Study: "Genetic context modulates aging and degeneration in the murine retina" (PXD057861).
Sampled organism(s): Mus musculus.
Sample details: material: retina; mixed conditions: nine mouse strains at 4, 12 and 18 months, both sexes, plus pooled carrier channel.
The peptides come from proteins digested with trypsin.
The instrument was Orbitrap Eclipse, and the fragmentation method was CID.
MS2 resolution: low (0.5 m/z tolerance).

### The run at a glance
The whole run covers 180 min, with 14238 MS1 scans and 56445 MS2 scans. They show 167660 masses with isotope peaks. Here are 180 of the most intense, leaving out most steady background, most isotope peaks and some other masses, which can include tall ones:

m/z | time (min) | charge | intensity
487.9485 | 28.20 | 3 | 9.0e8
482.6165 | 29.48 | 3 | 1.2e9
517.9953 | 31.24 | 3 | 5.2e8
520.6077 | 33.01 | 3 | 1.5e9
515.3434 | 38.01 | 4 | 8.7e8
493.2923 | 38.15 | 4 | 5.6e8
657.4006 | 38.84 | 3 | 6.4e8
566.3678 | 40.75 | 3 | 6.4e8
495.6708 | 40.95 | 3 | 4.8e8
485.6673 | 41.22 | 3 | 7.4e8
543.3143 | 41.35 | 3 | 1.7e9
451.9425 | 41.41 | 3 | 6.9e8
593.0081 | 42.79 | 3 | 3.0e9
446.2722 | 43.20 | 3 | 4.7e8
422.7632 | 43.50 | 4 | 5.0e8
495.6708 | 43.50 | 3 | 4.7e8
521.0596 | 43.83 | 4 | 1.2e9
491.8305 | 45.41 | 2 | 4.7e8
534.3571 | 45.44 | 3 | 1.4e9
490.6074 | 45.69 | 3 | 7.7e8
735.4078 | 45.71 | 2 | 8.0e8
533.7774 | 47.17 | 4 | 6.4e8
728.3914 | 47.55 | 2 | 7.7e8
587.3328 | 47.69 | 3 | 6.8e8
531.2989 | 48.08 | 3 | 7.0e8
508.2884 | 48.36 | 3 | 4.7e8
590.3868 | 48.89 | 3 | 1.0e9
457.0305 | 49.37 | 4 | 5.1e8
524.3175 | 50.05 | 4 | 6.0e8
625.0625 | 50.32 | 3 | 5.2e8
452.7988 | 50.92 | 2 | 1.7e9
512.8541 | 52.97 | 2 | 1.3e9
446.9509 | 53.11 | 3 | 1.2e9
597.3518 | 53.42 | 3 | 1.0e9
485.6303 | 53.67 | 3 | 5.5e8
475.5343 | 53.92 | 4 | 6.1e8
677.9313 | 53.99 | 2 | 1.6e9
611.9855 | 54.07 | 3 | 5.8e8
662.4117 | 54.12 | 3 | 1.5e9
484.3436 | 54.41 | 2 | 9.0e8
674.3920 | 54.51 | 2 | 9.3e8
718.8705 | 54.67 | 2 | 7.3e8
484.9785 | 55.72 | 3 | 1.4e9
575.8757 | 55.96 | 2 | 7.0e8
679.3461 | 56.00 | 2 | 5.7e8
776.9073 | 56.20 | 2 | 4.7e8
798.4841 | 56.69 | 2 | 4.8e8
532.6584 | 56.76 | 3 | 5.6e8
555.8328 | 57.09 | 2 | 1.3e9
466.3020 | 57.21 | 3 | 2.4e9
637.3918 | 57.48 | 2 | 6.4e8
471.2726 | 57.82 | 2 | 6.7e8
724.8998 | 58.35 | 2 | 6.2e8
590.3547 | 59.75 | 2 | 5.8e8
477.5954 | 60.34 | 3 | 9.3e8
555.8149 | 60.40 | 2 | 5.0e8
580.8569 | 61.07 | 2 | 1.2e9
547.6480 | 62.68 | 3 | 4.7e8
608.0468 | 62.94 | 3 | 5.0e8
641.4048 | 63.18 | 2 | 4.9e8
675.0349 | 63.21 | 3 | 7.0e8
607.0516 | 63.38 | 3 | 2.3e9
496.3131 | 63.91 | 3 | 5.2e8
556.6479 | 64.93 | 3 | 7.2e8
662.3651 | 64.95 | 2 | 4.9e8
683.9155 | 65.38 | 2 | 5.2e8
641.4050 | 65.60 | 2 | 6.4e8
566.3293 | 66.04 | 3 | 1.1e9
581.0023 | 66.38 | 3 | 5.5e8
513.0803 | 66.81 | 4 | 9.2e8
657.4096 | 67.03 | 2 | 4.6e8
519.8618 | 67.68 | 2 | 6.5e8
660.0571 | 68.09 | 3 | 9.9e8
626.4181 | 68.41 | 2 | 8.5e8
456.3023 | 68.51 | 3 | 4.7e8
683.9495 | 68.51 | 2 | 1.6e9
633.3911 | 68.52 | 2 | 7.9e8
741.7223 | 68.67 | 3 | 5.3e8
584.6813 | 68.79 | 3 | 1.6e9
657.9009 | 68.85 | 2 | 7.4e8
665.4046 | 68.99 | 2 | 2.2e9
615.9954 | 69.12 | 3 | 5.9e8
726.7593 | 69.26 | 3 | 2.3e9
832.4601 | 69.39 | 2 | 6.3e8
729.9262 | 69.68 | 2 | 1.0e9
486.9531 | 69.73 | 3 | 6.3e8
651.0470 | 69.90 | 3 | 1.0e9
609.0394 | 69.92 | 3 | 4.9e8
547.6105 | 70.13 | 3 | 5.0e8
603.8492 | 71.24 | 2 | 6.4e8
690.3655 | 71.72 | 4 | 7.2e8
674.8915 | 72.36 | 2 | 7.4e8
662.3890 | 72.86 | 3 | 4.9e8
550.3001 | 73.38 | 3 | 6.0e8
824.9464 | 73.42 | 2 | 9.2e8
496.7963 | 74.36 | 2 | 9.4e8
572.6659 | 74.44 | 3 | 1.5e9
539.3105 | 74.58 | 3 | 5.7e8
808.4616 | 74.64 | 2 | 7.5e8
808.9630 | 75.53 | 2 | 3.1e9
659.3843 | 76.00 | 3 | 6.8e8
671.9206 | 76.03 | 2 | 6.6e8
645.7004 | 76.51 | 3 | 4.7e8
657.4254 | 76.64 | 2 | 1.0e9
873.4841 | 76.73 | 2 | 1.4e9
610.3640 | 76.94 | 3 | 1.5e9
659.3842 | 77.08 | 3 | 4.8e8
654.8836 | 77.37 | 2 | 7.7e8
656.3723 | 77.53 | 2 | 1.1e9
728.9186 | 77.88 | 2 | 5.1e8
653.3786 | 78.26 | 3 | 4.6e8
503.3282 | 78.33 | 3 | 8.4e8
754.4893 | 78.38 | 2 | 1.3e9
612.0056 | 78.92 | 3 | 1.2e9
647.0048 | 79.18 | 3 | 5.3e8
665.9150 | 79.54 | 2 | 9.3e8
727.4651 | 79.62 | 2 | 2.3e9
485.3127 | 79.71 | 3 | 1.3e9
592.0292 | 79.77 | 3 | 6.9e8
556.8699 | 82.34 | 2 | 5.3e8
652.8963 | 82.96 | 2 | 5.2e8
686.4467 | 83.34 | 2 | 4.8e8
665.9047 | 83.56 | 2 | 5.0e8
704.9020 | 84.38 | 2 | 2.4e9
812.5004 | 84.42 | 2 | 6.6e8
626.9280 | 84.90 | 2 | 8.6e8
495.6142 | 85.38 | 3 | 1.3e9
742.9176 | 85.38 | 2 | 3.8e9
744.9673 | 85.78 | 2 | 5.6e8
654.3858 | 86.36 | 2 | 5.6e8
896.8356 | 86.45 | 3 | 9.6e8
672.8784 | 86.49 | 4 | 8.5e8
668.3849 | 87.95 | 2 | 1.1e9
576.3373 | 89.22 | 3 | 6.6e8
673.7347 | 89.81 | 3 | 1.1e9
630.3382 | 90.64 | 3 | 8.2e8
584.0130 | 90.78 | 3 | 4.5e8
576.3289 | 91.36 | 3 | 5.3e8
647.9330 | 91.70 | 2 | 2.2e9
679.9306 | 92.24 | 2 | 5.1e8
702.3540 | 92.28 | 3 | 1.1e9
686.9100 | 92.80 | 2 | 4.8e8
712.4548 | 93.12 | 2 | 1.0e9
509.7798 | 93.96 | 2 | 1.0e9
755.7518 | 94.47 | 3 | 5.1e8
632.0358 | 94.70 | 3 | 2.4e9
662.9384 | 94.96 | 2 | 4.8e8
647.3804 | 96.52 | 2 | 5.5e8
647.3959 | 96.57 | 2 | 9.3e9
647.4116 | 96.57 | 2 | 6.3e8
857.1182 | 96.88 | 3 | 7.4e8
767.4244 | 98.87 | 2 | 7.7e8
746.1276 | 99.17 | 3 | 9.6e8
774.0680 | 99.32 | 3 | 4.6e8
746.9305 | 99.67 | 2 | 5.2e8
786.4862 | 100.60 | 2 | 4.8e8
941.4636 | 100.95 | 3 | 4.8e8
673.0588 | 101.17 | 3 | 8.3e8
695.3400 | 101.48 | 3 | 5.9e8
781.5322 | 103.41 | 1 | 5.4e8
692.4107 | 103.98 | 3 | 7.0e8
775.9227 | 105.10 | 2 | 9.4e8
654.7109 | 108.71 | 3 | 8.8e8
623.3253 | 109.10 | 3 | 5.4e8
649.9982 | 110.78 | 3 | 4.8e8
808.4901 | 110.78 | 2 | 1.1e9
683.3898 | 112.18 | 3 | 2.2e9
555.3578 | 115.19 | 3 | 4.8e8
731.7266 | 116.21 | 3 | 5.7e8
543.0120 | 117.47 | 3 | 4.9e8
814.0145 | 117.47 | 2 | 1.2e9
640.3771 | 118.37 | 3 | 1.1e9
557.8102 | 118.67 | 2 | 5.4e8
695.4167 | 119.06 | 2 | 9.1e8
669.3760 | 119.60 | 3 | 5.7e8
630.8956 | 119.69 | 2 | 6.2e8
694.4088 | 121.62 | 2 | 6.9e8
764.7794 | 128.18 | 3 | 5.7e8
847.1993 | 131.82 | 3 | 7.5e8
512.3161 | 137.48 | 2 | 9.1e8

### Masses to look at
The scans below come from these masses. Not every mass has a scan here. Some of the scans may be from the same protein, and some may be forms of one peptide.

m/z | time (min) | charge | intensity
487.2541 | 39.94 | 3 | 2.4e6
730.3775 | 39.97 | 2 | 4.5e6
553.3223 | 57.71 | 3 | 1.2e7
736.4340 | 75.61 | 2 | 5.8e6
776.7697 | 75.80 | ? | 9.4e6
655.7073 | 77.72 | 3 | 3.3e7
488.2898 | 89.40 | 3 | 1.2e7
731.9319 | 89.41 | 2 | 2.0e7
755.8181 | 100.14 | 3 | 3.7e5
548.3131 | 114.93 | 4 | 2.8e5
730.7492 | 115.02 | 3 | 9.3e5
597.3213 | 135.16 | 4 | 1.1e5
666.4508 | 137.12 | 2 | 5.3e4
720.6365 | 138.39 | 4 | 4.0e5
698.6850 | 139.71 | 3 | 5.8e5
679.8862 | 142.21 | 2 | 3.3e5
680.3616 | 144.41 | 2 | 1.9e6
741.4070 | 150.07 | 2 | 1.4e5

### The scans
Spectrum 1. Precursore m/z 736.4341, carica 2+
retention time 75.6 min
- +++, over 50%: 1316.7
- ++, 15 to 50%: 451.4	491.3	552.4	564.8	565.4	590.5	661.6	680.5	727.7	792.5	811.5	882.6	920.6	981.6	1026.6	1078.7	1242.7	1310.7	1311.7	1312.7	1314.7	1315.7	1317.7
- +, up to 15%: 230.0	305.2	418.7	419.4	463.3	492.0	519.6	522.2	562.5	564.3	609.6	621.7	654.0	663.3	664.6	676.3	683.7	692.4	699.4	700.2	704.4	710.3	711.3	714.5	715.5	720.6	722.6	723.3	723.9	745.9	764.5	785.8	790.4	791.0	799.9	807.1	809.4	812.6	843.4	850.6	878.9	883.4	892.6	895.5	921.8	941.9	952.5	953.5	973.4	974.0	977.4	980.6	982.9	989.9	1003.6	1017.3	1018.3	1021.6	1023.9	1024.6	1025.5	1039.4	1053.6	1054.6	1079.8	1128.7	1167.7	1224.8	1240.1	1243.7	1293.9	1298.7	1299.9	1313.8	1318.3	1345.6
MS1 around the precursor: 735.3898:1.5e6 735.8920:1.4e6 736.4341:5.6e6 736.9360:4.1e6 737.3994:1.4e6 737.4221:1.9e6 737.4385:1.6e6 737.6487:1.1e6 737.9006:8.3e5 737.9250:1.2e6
Call: (+304.21)-WVAMQTK(+304.21) [confident]
From: Cytochrome c oxidase subunit 4 isoform 1, mitochondrial (Cox4i1, P19783)
Ions assigned: 451.4 y1, 463.3 a1, 491.3 b1, 552.4 y2, 562.5 a2, 590.5 b2, 661.6 b3, 680.5 y3, 727.7 precursor-H2O^2, 792.5 b4, 811.5 y4, 812.6 y4 M+1, 882.6 y5, 883.4 y5 M+1, 892.6 a5, 920.6 b5, 981.6 y6, 1003.6 b6-H2O, 1021.6 b6

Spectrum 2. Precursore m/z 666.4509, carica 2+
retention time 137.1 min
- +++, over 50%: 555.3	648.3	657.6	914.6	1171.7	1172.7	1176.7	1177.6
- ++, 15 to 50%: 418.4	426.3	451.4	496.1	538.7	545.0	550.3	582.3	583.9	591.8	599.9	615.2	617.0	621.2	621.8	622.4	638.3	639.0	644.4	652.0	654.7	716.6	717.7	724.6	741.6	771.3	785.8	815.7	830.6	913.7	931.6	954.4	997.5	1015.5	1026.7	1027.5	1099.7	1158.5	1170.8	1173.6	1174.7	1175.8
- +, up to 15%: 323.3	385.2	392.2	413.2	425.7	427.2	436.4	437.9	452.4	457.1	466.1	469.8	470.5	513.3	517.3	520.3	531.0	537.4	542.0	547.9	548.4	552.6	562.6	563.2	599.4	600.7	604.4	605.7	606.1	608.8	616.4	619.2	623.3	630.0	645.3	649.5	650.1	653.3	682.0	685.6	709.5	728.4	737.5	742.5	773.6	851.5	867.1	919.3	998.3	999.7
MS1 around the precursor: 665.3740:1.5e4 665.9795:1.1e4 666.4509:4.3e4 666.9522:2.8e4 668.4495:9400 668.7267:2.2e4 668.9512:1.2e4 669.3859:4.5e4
Call: (+304.21)-LVSLITLLR [likely]
From: Sorting nexin-14 (Snx14, Q8BHY8), if the peptide is right
Ions assigned: 418.4 b1, 604.4 b3, 657.6 precursor-H2O^2, 830.6 b5, 913.7 b6-H2O, 914.6 y8, 931.6 b6, 1026.7 b7-H2O

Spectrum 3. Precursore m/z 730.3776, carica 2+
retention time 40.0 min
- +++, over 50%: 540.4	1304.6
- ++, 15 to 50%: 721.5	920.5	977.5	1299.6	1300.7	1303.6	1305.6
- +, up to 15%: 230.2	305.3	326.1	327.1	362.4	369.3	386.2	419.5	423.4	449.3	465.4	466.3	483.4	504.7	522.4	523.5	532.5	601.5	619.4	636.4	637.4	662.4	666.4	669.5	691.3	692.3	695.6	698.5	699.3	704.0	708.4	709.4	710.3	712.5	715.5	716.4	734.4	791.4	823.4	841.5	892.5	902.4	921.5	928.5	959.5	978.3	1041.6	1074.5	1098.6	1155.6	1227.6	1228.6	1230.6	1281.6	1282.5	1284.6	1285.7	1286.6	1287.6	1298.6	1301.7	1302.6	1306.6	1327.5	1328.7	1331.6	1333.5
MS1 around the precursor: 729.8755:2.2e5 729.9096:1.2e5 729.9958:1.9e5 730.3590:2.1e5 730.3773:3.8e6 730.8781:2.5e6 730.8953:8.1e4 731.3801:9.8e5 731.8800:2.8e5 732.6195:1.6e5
Call: (+304.21)-GGLSDGEGPPGGR [confident]
From: Synaptic vesicle glycoprotein 2A (Sv2a, Q9JIS5)
Ions assigned: 362.4 b1, 419.5 b2, 466.3 y5-NH3, 483.4 y5, 522.4 y6-H2O, 523.5 y6-NH3, 532.5 b3, 540.4 y6, 619.4 b4, 708.4 y8-H2O, 709.4 y8-NH3, 710.3 y8-NH3 M+1, 721.5 precursor-H2O^2, 734.4 b5, 791.4 b6, 841.5 y9, 892.5 a7, 920.5 b7, 921.5 b7 M+1, 928.5 y10, 977.5 b8, 1041.6 y11, 1074.5 b9, 1098.6 y12, 1228.6 b11, 1285.7 b12, 1286.6 b12 M+1

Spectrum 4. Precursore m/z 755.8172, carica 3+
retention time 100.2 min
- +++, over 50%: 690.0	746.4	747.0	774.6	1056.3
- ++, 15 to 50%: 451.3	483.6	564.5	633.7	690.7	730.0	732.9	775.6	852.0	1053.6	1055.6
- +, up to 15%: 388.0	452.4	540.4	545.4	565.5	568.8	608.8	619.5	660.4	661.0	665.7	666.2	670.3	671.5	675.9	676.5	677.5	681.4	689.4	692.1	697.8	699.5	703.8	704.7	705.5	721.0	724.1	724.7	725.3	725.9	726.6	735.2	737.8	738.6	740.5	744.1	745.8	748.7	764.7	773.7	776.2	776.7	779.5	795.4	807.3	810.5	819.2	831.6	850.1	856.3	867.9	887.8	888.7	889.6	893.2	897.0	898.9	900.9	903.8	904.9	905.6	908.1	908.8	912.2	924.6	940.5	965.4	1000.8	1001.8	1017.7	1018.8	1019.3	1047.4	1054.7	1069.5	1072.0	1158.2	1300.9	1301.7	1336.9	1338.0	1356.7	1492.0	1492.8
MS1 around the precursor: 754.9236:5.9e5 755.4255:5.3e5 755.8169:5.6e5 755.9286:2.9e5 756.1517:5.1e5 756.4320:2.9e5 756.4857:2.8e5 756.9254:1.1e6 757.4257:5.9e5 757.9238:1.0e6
Call: (+304.21)-LK(+304.21)DNGELLPILK(+304.21) [confident]
From: Glutaredoxin-3 (Glrx3, Q9CQM9)
Ions assigned: 451.3 y1, 452.4 y1 M+1, 483.6 b3^2, 564.5 y2, 633.7 b6^2, 690.0 b7^2, 746.4 b8^2, 774.6 y4, 775.6 y4 M+1, 795.4 b9^2, 852.0 b10^2, 887.8 y5, 888.7 y5 M+1, 908.1 b11^2, 924.6 y11^2, 1000.8 y6, 1001.8 y6 M+1, 1300.9 y9, 1492.0 b8

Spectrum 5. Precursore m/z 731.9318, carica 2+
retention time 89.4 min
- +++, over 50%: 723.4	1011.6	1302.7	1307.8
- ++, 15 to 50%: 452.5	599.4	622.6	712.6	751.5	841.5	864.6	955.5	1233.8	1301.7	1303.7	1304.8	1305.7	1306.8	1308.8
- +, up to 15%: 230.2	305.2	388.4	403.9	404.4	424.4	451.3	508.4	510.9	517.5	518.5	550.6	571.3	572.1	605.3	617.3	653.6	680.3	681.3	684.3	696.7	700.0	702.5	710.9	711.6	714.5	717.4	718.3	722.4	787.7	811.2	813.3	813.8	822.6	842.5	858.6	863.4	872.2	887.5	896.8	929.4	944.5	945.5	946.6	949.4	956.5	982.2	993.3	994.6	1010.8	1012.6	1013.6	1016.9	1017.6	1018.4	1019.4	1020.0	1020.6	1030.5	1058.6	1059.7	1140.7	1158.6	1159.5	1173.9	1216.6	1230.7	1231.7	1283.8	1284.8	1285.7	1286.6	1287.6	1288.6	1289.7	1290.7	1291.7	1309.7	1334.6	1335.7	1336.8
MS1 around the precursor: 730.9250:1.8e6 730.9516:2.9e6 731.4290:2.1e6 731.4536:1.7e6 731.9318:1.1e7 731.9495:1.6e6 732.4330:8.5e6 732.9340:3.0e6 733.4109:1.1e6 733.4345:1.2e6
Call: (+304.21)-FFLENGK(+304.21) [confident]
From: Synaptic vesicle glycoprotein 2A (Sv2a, Q9JIS5)
Ions assigned: 424.4 a1, 451.3 y1, 452.5 b1, 508.4 y2, 571.3 a2, 599.4 b2, 605.3 y3-NH3, 622.6 y3, 712.6 b3, 723.4 precursor-H2O^2, 751.5 y4, 841.5 b4, 842.5 b4 M+1, 864.6 y5, 955.5 b5, 956.5 b5 M+1, 1011.6 y6, 1012.6 b6, 1013.6 b6 M+1

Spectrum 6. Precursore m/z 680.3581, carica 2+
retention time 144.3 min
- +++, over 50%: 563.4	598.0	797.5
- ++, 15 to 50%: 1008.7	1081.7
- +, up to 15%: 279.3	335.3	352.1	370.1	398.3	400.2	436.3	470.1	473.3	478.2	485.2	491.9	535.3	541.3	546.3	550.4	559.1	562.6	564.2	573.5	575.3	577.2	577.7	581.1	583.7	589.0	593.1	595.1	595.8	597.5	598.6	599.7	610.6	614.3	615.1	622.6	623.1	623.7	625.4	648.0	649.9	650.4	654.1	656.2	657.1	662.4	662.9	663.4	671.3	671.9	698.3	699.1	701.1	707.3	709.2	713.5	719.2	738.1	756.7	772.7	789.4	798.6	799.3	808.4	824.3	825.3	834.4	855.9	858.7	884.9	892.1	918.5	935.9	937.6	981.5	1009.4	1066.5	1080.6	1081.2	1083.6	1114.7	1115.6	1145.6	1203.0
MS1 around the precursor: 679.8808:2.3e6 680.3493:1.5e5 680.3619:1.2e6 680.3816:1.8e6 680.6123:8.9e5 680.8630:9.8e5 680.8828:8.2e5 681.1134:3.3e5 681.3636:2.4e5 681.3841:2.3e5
Call: (+304.21)-MVYVPNWF [confident]
From: WD repeat-containing protein 48 (Wdr48, Q8BH57)
Ions assigned: 352.1 y2, 535.3 b2, 563.4 y4, 564.2 y4 M+1, 662.4 y5, 698.3 b3, 699.1 b3 M+1, 797.5 b4, 798.6 b4 M+1, 808.4 y6-NH3, 1008.7 b6

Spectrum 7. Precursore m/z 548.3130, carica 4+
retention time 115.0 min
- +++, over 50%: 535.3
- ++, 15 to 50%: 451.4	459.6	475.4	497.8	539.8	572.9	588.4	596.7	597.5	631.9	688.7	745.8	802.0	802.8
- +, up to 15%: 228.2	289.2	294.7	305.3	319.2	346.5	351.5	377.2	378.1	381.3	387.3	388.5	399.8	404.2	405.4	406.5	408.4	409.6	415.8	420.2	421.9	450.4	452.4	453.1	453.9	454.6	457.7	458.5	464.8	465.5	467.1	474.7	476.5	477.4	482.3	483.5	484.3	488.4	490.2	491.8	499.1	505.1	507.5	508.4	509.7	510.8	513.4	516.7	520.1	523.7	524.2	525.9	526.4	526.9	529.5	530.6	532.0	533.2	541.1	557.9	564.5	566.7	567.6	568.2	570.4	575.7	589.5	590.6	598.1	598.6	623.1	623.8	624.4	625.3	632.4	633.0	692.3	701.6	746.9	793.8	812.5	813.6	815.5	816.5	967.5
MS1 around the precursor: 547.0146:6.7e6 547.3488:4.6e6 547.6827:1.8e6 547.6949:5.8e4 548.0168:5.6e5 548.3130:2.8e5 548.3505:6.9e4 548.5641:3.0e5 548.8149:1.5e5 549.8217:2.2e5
Call: (+304.21)-GGHPPAIQSLINLLADNR [confident]
From: Nuclear receptor coactivator 5 (Ncoa5, Q91W39)
Ions assigned: 289.2 y2, 404.2 y3, 405.4 y3 M+1, 475.4 y4, 476.5 y4 M+1, 575.7 b9^2, 588.4 y5, 589.5 y5 M+1, 631.9 b10^2, 688.7 b11^2, 745.8 b12^2, 802.0 b13^2, 815.5 y7, 816.5 y7 M+1

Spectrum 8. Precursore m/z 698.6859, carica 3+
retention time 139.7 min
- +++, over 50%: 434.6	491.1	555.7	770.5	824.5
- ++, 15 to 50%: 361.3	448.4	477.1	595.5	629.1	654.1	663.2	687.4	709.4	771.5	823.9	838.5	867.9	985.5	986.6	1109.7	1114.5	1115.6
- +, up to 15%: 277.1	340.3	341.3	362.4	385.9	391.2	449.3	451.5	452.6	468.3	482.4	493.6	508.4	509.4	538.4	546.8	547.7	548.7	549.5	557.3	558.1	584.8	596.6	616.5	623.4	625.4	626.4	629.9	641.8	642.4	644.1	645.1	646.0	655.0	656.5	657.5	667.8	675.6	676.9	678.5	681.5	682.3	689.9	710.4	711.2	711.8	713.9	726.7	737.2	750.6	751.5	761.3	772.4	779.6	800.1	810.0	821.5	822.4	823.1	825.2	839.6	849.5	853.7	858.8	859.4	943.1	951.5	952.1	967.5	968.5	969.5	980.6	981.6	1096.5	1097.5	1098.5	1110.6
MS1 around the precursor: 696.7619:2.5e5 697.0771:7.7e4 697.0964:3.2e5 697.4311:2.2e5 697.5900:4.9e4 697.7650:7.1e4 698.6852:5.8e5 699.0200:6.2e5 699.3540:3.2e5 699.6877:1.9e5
Call: (+304.21)-FGFNPLEFENFSWR [confident]
From: Laminin subunit alpha-5 (Lama5, Q61001)
Ions assigned: 361.3 y2, 362.4 y2 M+1, 385.9 b4^2, 448.4 y3, 449.3 y3 M+1, 493.6 y7^2, 509.4 b2, 555.7 b7^2, 629.1 b8^2, 654.1 y10-H2O^2, 656.5 b3, 657.5 b3 M+1, 663.2 y10^2, 709.4 y5, 710.4 y5 M+1, 770.5 b4, 771.5 b4 M+1, 823.9 b11^2, 838.5 y6, 858.8 b12-H2O^2, 867.9 b12^2, 951.5 b13-H2O^2, 968.5 y7-NH3, 980.6 b6, 981.6 b6 M+1, 985.5 y7, 986.6 y7 M+1, 1109.7 b7, 1110.6 b7 M+1, 1114.5 y8, 1115.6 y8 M+1

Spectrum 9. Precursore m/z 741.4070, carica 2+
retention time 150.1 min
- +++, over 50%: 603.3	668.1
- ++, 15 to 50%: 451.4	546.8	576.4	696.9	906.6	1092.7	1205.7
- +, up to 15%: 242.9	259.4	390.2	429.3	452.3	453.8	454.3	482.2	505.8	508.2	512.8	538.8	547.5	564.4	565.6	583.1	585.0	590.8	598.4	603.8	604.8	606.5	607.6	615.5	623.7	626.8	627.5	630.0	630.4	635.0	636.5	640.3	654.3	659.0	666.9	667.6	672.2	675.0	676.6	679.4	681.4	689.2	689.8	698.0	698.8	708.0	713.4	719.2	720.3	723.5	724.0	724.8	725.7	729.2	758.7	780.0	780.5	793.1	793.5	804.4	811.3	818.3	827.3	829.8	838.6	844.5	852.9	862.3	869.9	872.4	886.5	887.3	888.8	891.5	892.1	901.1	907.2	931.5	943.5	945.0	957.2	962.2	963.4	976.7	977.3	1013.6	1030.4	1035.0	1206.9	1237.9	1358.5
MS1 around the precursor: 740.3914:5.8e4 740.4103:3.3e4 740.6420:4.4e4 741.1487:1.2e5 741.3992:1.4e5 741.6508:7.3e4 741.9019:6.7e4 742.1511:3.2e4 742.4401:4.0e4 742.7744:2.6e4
Call: (+304.21)-FVELLGELEE [confident]
From: Phosphoserine phosphatase (Psph, Q99LS3)
Ions assigned: 390.2 y3, 452.3 b1, 576.4 y5, 689.2 y6, 793.5 b4, 906.6 b5, 931.5 y8, 1092.7 b7, 1205.7 b8

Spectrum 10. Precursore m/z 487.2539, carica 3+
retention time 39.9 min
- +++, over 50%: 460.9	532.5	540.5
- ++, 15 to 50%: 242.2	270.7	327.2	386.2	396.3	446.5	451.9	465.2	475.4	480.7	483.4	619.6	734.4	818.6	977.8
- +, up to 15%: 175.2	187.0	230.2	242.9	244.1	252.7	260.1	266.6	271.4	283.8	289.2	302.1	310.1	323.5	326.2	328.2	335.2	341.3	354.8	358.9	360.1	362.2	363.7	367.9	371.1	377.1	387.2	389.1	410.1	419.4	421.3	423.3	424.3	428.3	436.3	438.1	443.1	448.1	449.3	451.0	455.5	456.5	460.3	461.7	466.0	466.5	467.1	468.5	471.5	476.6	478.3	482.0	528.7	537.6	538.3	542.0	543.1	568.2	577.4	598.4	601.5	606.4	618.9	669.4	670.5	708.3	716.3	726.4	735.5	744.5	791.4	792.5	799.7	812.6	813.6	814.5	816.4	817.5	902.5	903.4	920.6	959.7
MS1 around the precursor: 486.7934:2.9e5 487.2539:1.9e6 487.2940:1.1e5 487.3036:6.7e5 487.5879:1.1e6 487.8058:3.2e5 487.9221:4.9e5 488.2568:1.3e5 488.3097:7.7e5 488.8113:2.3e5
The same neutral mass as scan 3, at another charge and at about the same time. Recurring here: that scan's b3, b4, b5, b6, b7, b8, y5 and y6.
Call: (+304.21)-GGLSDGEGPPGGR [confident]
From: Synaptic vesicle glycoprotein 2A (Sv2a, Q9JIS5)
Ions assigned: 175.2 y1, 242.2 y5^2, 270.7 y6^2, 289.2 y3, 363.7 y8^2, 386.2 y4, 387.2 y4 M+1, 396.3 b6^2, 419.4 b2, 421.3 y9^2, 451.9 b7-H2O^2, 460.9 b7^2, 483.4 y5, 532.5 b3, 540.5 y6, 601.5 b4-H2O, 619.6 b4, 669.4 y7, 726.4 y8, 734.4 b5, 735.5 b5 M+1, 791.4 b6, 792.5 b6 M+1, 920.6 b7, 977.8 b8

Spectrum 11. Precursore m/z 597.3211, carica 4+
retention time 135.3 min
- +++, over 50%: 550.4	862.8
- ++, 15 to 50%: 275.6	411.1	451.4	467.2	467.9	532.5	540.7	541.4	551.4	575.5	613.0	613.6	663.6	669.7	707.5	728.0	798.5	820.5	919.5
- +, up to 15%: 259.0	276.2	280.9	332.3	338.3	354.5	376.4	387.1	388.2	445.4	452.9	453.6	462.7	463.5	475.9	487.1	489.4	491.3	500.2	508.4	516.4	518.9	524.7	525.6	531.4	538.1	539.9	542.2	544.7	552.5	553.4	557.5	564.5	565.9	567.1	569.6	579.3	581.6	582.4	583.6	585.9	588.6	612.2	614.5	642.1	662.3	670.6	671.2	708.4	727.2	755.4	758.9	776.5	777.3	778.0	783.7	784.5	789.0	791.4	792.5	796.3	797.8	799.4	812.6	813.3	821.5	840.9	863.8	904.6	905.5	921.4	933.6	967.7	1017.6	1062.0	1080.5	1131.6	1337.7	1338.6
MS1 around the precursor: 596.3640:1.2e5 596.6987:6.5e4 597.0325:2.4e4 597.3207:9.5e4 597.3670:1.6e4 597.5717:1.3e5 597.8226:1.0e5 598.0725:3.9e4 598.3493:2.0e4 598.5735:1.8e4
Call: (+304.21)-ASPFLLQYIQEEIPDYR [confident]
From: Phosphoribosyl pyrophosphate synthase-associated protein 2 (Prpsap2, Q8R574)
Ions assigned: 275.6 y4^2, 338.3 y2, 376.4 b1, 411.1 b5^2, 445.4 b2-H2O, 531.4 b7^2, 532.5 a3, 550.4 y4, 551.4 y4 M+1, 613.0 b8^2, 663.6 y10^2 or y5, 669.7 b9^2, 707.5 b4, 708.4 b4 M+1, 792.5 y6, 797.8 b11^2, 820.5 b5, 821.5 b5 M+1, 862.8 b12^2, 919.5 b13^2, 921.4 y7, 933.6 b6

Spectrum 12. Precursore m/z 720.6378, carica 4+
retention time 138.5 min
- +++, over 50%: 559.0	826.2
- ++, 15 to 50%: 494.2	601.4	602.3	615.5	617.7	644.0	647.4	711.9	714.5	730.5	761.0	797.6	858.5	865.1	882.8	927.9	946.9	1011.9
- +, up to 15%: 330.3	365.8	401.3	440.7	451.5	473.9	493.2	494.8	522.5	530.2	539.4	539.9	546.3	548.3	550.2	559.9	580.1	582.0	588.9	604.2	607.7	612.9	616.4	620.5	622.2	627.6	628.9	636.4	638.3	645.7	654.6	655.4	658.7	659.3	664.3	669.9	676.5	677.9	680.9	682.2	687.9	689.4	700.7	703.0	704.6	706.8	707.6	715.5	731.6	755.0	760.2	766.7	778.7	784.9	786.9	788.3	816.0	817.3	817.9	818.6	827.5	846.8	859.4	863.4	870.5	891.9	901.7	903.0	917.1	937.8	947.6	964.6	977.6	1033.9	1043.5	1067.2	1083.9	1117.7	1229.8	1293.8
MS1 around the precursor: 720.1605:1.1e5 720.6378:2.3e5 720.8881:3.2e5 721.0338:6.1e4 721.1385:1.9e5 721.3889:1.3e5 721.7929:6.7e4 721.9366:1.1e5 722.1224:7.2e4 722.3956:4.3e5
Call: (+304.21)-IGAAIQEELGYNC(+57.02)QTGGVIAEILR [confident]
From: Nucleolar protein 56 (Nop56, Q9D6Z1)
Ions assigned: 401.3 y3, 530.2 y4, 546.3 b3, 559.0 b8^2, 601.4 y5, 615.5 b9^2, 644.0 b10^2, 706.8 y13-H2O^2, 714.5 y6, 715.5 y6 M+1, 730.5 b5, 731.6 b5 M+1, 797.6 y14^2, 826.2 y15^2, 858.5 b6, 859.4 b6 M+1, 870.5 y8, 882.8 y16^2, 946.9 y17^2, 1011.9 y18^2, 1033.9 b17^2, 1083.9 b18^2, 1229.8 b9

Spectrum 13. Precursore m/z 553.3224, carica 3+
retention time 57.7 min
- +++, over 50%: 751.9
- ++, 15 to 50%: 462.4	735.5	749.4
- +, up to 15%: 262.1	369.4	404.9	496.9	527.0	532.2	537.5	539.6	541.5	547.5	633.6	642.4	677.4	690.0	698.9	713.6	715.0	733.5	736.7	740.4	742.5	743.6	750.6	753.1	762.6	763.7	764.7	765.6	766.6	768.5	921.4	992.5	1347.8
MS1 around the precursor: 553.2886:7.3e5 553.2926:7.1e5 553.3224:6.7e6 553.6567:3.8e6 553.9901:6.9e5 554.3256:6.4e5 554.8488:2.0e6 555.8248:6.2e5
Call: (+304.21)-K(+304.21)ADWSSLSR [confident]
From: Cytochrome c oxidase subunit 4 isoform 1, mitochondrial (Cox4i1, P19783)
Ions assigned: 369.4 b1^2, 462.4 y4 or b3^2, 532.2 y5-NH3, 547.5 precursor-H2O^3, 633.6 b6-H2O^2, 642.4 b6^2, 690.0 b7-H2O^2, 698.9 b7^2, 733.5 b8-H2O^2, 735.5 y6, 742.5 b8^2, 921.4 y8

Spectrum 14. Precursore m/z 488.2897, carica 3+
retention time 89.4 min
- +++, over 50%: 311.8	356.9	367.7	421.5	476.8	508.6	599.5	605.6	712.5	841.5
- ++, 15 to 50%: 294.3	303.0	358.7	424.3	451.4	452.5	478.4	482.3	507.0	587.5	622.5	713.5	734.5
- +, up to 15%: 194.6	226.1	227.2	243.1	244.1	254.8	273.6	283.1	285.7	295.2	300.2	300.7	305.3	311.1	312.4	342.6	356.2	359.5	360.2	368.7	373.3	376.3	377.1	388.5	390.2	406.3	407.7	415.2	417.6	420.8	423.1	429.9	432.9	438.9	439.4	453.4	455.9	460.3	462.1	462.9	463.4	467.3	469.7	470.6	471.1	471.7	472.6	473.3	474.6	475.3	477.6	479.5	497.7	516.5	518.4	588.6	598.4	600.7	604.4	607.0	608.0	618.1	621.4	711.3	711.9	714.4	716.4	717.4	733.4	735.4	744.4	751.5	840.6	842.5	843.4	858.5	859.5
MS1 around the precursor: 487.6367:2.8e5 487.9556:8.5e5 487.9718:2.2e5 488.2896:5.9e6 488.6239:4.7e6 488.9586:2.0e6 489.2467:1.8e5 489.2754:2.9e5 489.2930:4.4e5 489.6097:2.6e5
The same neutral mass as scan 5, at another charge and at about the same time. Shared peaks include that scan's b2, b3, b4, y1, y2 and y3.
Call: (+304.21)-FFLENGK(+304.21) [confident]
From: Synaptic vesicle glycoprotein 2A (Sv2a, Q9JIS5)
Ions assigned: 311.8 y3^2, 376.3 y4^2, 421.5 b4^2, 432.9 y5^2, 451.4 y1, 478.4 b5^2, 482.3 precursor-H2O^3, 508.6 y2, 599.5 b2, 622.5 y3, 712.5 b3, 713.5 b3 M+1, 734.5 y4-NH3, 735.4 y4-NH3 M+1, 841.5 b4, 842.5 b4 M+1

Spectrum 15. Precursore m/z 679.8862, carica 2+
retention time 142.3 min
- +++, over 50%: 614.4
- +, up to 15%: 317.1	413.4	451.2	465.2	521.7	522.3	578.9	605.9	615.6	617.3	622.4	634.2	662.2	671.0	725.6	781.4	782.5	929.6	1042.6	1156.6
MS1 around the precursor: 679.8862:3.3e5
Call: (+304.21)-TTAFGFLNAL [confident]
From: Synaptic vesicle glycoprotein 2A (Sv2a, Q9JIS5)
Ions assigned: 317.1 y3, 617.3 y6-NH3, 671.0 precursor-H2O^2, 725.6 b4, 781.4 y7, 782.5 b5, 929.6 b6, 1042.6 b7, 1156.6 b8

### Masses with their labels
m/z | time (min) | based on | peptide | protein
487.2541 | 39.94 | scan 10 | (+304.21)-GGLSDGEGPPGGR | Sv2a
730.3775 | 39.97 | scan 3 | (+304.21)-GGLSDGEGPPGGR | Sv2a
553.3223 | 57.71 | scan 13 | (+304.21)-K(+304.21)ADWSSLSR | Cox4i1
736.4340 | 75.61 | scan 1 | (+304.21)-WVAMQTK(+304.21) | Cox4i1
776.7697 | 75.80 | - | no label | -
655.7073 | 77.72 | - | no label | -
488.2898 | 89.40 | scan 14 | (+304.21)-FFLENGK(+304.21) | Sv2a
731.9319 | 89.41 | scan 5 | (+304.21)-FFLENGK(+304.21) | Sv2a
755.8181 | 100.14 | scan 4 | (+304.21)-LK(+304.21)DNGELLPILK(+304.21) | Glrx3
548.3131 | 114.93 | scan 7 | (+304.21)-GGHPPAIQSLINLLADNR | Ncoa5
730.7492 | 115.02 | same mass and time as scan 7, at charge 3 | (+304.21)-GGHPPAIQSLINLLADNR | Ncoa5
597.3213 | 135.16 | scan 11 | (+304.21)-ASPFLLQYIQEEIPDYR | Prpsap2
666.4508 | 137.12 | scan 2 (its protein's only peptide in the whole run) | (+304.21)-LVSLITLLR (uncertain) | Snx14, if the peptide is right (rests on one peptide)
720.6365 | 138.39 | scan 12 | (+304.21)-IGAAIQEELGYNC(+57.02)QTGGVIAEILR | Nop56
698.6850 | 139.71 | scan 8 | (+304.21)-FGFNPLEFENFSWR | Lama5
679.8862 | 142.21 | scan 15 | (+304.21)-TTAFGFLNAL | Sv2a
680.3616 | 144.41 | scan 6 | (+304.21)-MVYVPNWF | Wdr48
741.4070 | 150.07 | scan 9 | (+304.21)-FVELLGELEE | Psph

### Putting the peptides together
- Scans 1 and 13: 2 peptides of Cytochrome c oxidase subunit 4 isoform 1, mitochondrial (Cox4i1, P19783). These scans cover residues 67-75 and 137-143 of its 169 residues.
- Scans 3, 5, 10, 14 and 15: 3 peptides of Synaptic vesicle glycoprotein 2A (Sv2a, Q9JIS5). These scans cover residues 124-136, 360-366 and 683-692 of its 742 residues.